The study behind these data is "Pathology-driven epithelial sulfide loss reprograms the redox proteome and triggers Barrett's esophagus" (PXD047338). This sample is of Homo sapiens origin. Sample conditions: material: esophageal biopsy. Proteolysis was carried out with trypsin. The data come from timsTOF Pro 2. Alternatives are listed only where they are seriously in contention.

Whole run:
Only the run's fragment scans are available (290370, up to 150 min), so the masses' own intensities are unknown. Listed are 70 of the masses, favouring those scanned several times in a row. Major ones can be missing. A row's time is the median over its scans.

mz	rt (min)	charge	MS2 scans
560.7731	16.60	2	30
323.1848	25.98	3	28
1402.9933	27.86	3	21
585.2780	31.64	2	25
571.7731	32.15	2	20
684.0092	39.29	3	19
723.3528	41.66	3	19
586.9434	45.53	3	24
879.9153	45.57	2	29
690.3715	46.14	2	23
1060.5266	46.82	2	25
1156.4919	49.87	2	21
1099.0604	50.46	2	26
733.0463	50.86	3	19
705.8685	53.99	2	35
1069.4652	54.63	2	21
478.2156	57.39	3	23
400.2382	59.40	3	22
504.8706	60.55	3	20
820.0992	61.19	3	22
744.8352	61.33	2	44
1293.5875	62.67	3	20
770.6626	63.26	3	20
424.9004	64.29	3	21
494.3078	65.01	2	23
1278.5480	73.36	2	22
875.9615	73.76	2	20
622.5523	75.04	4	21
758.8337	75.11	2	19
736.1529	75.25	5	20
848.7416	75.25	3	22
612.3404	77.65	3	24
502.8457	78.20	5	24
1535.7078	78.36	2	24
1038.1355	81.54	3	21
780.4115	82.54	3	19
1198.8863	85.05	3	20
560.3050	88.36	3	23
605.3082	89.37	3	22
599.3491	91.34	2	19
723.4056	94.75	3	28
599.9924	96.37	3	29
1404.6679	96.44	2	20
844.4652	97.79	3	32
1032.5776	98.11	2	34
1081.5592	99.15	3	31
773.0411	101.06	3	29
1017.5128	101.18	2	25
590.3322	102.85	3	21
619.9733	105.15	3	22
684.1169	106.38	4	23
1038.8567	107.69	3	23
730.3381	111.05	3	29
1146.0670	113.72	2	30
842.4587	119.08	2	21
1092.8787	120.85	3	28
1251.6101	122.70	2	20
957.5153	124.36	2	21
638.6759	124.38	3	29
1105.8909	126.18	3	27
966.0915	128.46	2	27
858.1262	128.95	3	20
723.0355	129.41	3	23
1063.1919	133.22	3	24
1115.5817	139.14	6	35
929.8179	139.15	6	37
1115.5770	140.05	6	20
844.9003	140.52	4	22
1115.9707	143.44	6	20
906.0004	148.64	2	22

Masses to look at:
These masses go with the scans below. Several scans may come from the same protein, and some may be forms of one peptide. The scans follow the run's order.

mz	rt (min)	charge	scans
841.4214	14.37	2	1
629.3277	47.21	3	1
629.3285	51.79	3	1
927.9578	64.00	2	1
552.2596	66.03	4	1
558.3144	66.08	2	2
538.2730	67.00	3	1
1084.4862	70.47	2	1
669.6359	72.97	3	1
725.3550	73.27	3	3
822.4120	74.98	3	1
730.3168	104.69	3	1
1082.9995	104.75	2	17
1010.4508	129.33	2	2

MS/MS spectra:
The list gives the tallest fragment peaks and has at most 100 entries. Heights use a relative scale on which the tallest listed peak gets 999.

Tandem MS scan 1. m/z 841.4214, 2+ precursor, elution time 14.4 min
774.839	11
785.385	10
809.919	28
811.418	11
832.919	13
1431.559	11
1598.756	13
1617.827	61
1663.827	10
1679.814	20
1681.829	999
Matched peaks: nothing assigned
What it could be: unassigned

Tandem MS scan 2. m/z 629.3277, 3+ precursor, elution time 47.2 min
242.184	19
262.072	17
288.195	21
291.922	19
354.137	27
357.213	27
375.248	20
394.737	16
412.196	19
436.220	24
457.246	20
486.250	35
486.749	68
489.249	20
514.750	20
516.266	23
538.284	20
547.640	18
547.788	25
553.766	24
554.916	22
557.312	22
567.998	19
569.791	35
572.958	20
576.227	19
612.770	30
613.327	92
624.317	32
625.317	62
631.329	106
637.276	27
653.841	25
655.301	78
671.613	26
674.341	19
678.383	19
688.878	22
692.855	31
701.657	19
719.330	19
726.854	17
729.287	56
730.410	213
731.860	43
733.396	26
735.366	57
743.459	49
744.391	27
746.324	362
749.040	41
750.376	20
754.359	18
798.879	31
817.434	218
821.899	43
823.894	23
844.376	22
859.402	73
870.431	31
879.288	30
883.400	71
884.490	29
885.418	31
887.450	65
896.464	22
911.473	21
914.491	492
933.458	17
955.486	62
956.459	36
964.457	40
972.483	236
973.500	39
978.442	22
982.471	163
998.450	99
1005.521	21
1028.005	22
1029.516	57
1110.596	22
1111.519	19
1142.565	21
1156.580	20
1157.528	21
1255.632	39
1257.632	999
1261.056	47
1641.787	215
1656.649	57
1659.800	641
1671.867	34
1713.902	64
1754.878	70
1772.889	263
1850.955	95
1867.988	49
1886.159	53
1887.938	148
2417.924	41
Matched peaks:
242.184  y2-H2O
357.213  y3-H2O
486.250  y4-NH3
486.749  b8^2
569.791  b10-H2O^2
613.327  y5-H2O
631.329  y5
655.301  int. PSVQQD
730.410  y6
817.434  y7
821.899  y14-NH3^2
870.431  b15^2
896.464  y8-H2O
914.491  y8
972.483  b8
1029.516  y9
1156.580  b10
1255.632  b11
1641.787  y14-H2O
1659.800  y14
1754.878  y15-H2O
1772.889  y15
What it could be:
1. LIGRTW(+15.99)NDPSVQQDIK - more likely than not, 65%

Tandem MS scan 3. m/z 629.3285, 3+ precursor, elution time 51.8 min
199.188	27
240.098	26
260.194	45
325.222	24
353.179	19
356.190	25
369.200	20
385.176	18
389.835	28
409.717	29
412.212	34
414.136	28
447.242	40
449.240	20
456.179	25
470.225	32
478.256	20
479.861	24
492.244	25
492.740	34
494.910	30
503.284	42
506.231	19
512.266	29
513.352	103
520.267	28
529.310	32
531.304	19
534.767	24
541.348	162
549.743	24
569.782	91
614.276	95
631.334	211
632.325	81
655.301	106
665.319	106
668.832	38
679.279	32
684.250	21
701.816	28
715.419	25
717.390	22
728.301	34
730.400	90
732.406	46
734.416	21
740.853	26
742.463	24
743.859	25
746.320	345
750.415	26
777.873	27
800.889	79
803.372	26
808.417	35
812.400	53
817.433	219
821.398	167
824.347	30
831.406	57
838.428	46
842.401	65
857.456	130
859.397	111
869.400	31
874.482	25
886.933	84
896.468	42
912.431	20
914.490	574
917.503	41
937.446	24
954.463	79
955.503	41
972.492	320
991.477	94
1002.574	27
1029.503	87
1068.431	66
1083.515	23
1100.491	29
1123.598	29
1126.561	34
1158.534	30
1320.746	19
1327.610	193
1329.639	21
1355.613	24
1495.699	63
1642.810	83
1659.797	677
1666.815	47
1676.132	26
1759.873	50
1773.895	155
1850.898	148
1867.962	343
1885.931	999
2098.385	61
Matched peaks:
260.194  y2
356.190  int. VQQ
412.212  int. PSVQ
449.240  y8-NH3^2
503.284  y4
541.348  b5
569.782  b10-H2O^2
631.334  y5
655.301  int. PSVQQD
730.400  y6
817.433  y7
821.398  y14-H2O^2
857.456  b7
886.933  y15^2
896.468  y8-H2O
914.490  y8
954.463  b8-H2O
972.492  b8
1029.503  y9
1327.610  y11-H2O
1659.797  y14
What it could be:
1. LIGRTW(+15.99)NDPSVQQDIK - more likely than not, 65%

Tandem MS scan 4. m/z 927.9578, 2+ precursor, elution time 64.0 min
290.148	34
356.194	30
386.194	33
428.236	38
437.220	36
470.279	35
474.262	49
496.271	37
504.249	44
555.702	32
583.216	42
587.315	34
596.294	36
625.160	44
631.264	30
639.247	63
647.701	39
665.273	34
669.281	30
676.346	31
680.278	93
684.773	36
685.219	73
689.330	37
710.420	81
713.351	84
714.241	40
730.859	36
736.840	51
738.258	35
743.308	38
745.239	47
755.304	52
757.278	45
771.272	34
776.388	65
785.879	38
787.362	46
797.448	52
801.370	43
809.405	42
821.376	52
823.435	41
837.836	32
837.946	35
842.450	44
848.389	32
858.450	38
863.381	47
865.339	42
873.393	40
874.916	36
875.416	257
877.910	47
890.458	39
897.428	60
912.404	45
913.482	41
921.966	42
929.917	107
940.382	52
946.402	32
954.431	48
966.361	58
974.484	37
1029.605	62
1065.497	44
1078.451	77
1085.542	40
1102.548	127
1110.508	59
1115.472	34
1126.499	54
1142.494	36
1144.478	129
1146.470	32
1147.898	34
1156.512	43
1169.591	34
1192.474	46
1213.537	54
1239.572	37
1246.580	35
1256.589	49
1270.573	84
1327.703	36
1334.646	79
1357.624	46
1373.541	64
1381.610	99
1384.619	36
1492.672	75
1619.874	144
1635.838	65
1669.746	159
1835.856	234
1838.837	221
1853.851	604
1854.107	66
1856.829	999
Matched peaks:
689.330  b11-H2O^2
842.450  y6
1142.494  b9
1270.573  y9
1357.624  y10
What it could be:
1. EVRLSKEM(+15.99)ERPWVR plus an aluminium ion in place of three protons (+23.958 Da), site not determined - less likely, 20%
2. EVRLSKEMERPW(+15.99)VR plus an aluminium ion in place of three protons (+23.958 Da), site not determined - less likely, 15%
Same sequence; the site is what is uncertain.

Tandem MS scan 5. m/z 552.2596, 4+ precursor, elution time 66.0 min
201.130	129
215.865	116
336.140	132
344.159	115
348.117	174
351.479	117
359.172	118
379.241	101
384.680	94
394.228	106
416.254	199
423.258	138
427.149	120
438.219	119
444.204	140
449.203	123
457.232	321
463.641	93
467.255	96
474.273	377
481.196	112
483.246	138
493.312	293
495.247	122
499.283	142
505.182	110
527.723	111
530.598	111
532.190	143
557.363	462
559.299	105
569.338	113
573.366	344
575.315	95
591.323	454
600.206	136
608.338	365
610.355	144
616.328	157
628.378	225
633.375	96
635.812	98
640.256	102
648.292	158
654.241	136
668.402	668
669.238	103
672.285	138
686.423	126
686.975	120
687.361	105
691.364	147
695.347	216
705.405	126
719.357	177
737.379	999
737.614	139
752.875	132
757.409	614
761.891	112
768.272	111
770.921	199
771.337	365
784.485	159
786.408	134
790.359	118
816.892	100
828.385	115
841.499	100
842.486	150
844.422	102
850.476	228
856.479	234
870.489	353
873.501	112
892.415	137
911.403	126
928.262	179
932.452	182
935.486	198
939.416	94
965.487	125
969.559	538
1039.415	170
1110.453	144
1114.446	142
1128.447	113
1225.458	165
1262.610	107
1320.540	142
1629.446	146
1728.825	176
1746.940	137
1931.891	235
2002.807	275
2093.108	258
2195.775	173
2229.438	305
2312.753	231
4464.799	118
Matched peaks:
483.246  y8^2
493.312  y4
608.338  y5
737.379  y6
790.359  b6
850.476  y7
965.487  y8
1728.825  y15-NH3
What it could be:
1. IEW(+31.99)LESHQDADIEDFKAK - less likely, 35%

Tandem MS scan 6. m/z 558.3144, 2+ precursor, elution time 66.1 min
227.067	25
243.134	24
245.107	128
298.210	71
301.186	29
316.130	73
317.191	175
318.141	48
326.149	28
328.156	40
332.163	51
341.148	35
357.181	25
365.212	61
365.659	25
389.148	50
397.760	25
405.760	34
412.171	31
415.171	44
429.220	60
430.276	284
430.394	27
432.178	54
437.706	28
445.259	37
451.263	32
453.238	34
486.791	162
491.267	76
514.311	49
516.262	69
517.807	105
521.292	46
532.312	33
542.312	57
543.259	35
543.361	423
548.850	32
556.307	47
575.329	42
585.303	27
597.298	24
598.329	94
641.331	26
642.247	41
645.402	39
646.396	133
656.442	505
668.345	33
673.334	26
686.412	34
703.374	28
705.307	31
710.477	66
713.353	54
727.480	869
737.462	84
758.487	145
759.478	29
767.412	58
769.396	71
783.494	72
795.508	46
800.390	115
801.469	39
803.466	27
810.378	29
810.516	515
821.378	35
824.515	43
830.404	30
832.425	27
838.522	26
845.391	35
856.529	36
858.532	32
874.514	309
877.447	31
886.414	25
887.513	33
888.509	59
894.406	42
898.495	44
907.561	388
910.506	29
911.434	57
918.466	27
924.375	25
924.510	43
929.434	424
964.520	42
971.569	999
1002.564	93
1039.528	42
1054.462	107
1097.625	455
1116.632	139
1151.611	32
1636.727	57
Matched peaks:
298.210  int. ALL
316.130  int. PM(+15.99)A
317.191  y3
332.163  int. M(+15.99)AL
389.148  b4
430.276  y4
521.292  y10-NH3^2
543.361  y5
656.442  y6
668.345  b7-H2O
727.480  y7
810.516  y8-CH4SO
874.514  y8
971.569  y9
What it could be:
1. GSPM(+15.99)ALLLAAR - almost certain, 99%

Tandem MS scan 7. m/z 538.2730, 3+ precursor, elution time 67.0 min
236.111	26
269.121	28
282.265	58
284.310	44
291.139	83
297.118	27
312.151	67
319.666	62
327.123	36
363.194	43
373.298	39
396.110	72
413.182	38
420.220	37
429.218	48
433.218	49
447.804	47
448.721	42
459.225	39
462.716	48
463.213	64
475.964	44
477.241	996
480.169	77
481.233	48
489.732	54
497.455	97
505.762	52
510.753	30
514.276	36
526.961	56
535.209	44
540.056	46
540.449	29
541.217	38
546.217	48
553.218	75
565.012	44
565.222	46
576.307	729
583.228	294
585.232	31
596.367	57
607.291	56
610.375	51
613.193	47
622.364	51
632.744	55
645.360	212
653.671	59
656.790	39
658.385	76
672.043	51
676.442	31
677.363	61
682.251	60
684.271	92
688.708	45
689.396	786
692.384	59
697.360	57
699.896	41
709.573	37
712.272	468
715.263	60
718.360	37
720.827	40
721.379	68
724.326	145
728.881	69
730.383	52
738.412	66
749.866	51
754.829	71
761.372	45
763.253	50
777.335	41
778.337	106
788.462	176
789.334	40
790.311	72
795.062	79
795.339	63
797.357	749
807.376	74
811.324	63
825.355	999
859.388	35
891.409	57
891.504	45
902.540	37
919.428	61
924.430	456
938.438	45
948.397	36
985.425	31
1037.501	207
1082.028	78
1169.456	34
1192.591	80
Matched peaks:
327.123  a3
363.194  y3
413.182  b7^2
420.220  y4
462.716  b8^2
477.241  y5
565.222  b5-H2O
576.307  y6
583.228  b5
689.396  y7
712.272  b6
788.462  y8
797.357  a7
825.355  b7
924.430  b8
1037.501  b9
What it could be:
1. KSDIDEIVLVGGSTR and an aluminium ion in place of three protons (+23.958 Da), position not fixed by the fragments - highly likely, 90%

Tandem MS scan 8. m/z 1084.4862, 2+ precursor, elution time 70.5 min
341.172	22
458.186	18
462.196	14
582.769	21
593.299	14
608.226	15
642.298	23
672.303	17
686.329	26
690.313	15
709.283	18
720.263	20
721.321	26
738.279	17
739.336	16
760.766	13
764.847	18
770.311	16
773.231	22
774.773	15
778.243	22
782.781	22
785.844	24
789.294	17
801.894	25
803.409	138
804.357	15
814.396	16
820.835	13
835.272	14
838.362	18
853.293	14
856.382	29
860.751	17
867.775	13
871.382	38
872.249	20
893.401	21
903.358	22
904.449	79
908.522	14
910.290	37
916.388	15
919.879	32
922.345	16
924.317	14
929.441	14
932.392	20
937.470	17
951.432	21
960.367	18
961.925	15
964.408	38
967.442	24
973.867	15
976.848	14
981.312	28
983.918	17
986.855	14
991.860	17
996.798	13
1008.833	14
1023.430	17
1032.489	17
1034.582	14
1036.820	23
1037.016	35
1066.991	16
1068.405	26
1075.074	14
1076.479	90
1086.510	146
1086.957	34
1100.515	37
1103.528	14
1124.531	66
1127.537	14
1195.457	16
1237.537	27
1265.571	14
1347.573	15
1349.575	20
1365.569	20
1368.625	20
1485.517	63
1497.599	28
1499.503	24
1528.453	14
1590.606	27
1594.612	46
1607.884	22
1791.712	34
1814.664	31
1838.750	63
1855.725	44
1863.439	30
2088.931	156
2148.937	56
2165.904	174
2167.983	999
Matched peaks:
686.329  b7
803.409  y7
904.449  y8
1124.531  y10
1365.569  b13
What it could be:
1. GASLEEVNDEGYTPLM(+15.99)EAAR - highly likely, 90%

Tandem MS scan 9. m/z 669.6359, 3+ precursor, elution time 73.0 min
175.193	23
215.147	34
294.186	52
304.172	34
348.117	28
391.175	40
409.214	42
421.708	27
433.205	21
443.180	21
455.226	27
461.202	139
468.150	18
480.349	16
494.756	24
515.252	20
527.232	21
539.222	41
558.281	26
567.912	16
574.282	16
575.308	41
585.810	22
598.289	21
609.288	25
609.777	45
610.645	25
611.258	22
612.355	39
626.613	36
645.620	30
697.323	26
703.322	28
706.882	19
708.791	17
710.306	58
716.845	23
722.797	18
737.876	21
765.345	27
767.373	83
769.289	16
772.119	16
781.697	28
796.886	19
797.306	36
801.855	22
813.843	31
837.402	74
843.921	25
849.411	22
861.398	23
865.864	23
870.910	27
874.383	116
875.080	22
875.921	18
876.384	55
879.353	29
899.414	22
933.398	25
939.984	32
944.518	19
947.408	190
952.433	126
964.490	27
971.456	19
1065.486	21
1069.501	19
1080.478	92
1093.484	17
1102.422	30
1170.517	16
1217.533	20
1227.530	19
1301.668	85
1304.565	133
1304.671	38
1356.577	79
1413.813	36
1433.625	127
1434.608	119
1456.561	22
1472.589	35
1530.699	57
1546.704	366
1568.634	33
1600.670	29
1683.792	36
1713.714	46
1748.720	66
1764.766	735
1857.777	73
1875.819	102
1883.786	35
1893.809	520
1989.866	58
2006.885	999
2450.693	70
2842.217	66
Matched peaks:
294.186  y2
348.117  int. EW(+31.99)
409.214  y3
433.205  a3
461.202  b3
574.282  b4
703.322  b5
708.791  y12-NH3^2
765.345  y13-NH3^2
837.402  y7
874.383  y14-NH3^2
947.408  y15^2
952.433  y8
1080.478  y9
1170.517  b9
1217.533  y10
1304.565  y11
1356.577  b11
1433.625  y12
1546.704  y13
1713.714  b14
1764.766  y14
1875.819  y15-H2O
1893.809  y15
2006.885  prec
What it could be:
1. IEW(+31.99)LESHQDADIEDFK - highly likely, 90%

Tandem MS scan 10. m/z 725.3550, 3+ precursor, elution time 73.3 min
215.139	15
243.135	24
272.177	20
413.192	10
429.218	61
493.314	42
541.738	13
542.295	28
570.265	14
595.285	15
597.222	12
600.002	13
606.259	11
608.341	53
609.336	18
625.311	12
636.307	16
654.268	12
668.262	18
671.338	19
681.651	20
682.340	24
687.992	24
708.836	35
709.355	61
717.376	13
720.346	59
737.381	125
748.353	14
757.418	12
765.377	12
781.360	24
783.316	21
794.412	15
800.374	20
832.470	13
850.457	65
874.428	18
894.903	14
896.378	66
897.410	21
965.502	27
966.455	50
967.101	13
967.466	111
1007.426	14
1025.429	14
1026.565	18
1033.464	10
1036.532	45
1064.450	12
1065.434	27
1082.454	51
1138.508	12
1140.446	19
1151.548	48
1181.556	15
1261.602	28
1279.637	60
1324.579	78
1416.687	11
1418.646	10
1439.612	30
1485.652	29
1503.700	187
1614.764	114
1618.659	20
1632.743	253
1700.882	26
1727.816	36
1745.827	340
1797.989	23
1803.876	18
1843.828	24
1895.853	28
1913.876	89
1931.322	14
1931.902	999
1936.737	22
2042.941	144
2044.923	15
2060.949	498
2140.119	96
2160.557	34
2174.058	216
Matched peaks:
215.139  a2
243.135  b2
429.218  b3
493.314  y4
542.295  b4
608.341  y5
654.268  b11-NH3^2
671.338  b5
708.836  y12^2
720.346  y6-NH3
737.381  y6
832.470  y7-H2O
850.457  y7
965.502  y8
966.455  y16^2
1036.532  y9
1138.508  b9
1151.548  y10
1261.602  y11-H2O
1279.637  y11
1324.579  b11
1416.687  y12
1503.700  y13
1614.764  y14-H2O
1632.743  y14
1727.816  y15-H2O
1745.827  y15
1913.876  y16-H2O
1931.902  y16
2042.941  y17-H2O
2060.949  y17
What it could be:
1. IEWLESHQDADIEDFKAK - almost certain, 99%

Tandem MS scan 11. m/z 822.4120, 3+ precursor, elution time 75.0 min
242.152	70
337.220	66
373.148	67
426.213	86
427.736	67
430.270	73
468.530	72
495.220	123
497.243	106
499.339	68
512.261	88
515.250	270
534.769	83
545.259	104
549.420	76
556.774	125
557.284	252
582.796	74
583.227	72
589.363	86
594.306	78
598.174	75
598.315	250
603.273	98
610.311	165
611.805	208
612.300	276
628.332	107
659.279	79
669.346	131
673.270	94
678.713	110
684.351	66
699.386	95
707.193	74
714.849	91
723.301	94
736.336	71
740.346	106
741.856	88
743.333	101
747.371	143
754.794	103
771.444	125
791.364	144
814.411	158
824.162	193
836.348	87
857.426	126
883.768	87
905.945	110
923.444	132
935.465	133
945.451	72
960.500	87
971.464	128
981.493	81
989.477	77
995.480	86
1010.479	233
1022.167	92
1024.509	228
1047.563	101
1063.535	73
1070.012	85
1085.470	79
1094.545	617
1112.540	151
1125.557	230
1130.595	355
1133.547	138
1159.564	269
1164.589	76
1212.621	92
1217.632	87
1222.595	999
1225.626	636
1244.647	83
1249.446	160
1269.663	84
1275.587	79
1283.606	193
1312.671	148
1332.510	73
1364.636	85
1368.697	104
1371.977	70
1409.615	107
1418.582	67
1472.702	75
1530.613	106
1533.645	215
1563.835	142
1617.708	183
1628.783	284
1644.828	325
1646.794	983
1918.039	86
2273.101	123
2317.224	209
Matched peaks:
598.315  b7
611.805  y11^2
669.346  b8
857.426  b10
923.444  y8
960.500  y9-CH4SO
1024.509  y9
1094.545  y22-H2O^2
1112.540  b13-H2O
1125.557  y10
1222.595  y11
1225.626  b14-H2O
What it could be:
1. ATSGPAIASTATTLPTTTSQLM(+15.99)AEK - highly likely, 90%

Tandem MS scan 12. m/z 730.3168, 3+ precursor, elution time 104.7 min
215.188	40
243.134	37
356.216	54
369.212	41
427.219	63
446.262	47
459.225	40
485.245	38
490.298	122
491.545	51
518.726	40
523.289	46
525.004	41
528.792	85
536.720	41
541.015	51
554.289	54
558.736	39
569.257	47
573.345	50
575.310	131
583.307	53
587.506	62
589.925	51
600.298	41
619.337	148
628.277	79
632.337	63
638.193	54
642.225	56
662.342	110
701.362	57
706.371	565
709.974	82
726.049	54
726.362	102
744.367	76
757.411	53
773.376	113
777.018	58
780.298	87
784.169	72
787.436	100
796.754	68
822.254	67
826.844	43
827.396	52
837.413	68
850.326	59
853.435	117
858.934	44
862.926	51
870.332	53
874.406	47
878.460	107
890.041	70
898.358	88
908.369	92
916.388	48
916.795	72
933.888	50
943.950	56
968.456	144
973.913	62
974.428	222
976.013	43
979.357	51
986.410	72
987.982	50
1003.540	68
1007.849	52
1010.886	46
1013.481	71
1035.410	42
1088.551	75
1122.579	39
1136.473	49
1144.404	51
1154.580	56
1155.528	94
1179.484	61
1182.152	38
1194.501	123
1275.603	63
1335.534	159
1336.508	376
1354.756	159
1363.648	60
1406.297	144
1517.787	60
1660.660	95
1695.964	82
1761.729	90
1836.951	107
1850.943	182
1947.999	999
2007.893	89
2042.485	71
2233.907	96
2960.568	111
Matched peaks:
243.134  b2
356.216  b3
427.219  y7^2
490.298  y4
554.289  b5-H2O
569.257  y10-NH3^2
619.337  y5
701.362  b6-H2O
706.371  y6
853.435  y7
908.369  y15-H2O^2
968.456  y8
973.913  y16^2
1035.410  b8
1336.508  b11
What it could be:
1. IEIESFYEGEDFSETLTR with an aluminium ion in place of three protons (+23.958 Da); the site is not settled - about even, 40%

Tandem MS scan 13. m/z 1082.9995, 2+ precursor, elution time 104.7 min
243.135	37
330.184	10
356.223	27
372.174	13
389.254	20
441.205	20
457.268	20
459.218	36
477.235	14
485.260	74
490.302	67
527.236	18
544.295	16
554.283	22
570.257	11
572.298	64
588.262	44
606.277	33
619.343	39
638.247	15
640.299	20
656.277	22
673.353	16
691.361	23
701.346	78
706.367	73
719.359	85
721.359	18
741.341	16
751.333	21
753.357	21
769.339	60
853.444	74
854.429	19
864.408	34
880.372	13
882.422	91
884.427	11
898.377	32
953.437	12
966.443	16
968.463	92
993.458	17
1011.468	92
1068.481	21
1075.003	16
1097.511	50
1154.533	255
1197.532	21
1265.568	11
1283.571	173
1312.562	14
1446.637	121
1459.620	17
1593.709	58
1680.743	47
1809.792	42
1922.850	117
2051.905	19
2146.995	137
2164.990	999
Matched peaks:
243.135  b2
356.223  b3
372.174  int. EIE
389.254  y3
457.268  a4
477.235  int. IESF
485.260  b4
490.302  y4
544.295  a5
554.283  b5-H2O
572.298  b5
619.343  y5
701.346  b6-H2O
706.367  y6
719.359  b6
853.444  y7
854.429  a7
864.408  b7-H2O
882.422  b7
953.437  y16-NH3^2
968.463  y8
993.458  b8-H2O
1011.468  b8
1068.481  b9
1097.511  y9
1154.533  y10
1197.532  b10
1265.568  y11-H2O
1283.571  y11
1312.562  b11
1446.637  y12
1459.620  b12
1593.709  y13
1680.743  y14
1809.792  y15
1922.850  y16
2051.905  y17
2164.990  prec
What it could be:
1. IEIESFYEGEDFSETLTR - almost certain, 99%

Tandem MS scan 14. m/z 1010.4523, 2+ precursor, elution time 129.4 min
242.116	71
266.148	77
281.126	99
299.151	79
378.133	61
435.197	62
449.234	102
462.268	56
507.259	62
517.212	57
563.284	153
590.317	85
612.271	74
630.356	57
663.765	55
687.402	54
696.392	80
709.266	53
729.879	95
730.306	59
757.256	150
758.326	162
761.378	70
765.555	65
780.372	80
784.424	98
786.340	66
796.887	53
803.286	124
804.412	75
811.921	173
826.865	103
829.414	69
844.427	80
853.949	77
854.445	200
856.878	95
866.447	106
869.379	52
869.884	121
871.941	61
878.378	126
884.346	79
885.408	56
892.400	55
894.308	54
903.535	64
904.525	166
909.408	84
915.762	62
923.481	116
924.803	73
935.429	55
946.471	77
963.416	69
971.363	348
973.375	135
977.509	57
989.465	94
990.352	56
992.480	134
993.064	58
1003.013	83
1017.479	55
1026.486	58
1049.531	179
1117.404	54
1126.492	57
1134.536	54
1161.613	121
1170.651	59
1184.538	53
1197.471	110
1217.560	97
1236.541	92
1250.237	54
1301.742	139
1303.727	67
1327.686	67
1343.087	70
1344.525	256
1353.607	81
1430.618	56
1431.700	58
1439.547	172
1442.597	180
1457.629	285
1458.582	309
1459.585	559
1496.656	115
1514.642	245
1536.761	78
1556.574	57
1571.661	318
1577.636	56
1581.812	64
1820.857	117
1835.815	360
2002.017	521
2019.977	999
Matched peaks:
563.284  y5
663.765  y13-H2O^2
761.378  y15-H3PO4^2
804.412  b7
844.427  b8-NH3
935.429  y9
992.480  y10
1344.525  y13
1457.629  b14
1835.815  y17
What it could be:
1. ALSEKFQGS(+79.97)GAATETAESR - about even, 45%

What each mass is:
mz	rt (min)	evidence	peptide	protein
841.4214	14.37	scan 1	unlabelled	-
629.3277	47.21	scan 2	LIGRTW(+15.99)NDPSVQQDIK (uncertain)	HSPA5, if the peptide is right
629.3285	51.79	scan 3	LIGRTW(+15.99)NDPSVQQDIK (uncertain)	HSPA5, if the peptide is right
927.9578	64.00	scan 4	EVRLSKEM(+15.99)ERPWVR, carrying an aluminium ion in place of three protons (+23.958 Da) at an undetermined site (only a guess)	ARHGAP32, if the peptide is right
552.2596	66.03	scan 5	IEW(+31.99)LESHQDADIEDFKAK (only a guess)	HSPA5, if the peptide is right
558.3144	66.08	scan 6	GSPM(+15.99)ALLLAAR	C6orf132
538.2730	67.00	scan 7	KSDIDEIVLVGGSTR plus an aluminium ion in place of three protons (+23.958 Da), site not determined	HSPA5
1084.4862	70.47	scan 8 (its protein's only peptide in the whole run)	GASLEEVNDEGYTPLM(+15.99)EAAR	ANKRD17 (rests on one peptide)
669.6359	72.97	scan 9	IEW(+31.99)LESHQDADIEDFK	HSPA5
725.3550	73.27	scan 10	IEWLESHQDADIEDFKAK	HSPA5
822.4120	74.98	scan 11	ATSGPAIASTATTLPTTTSQLM(+15.99)AEK	C6orf132
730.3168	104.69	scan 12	IEIESFYEGEDFSETLTR, carrying an aluminium ion in place of three protons (+23.958 Da) at an undetermined site (only a guess)	HSPA5, if the peptide is right
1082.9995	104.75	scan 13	IEIESFYEGEDFSETLTR	HSPA5
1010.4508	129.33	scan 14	ALSEKFQGS(+79.97)GAATETAESR (only a guess)	SETD1A, if the peptide is right

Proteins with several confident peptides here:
- Scans 6 and 11: 2 peptides of Uncharacterized protein C6orf132 (C6orf132, Q5T0Z8). These scans cover residues 685-709 and 836-846 of its 1188 residues.
- Scans 7, 9, 10 and 13: 4 peptides of Endoplasmic reticulum chaperone BiP (HSPA5, P11021). These scans cover residues 307-324, 353-367 and 602-619 of its 654 residues. Scans 2, 3, 5 and 12 may belong here too.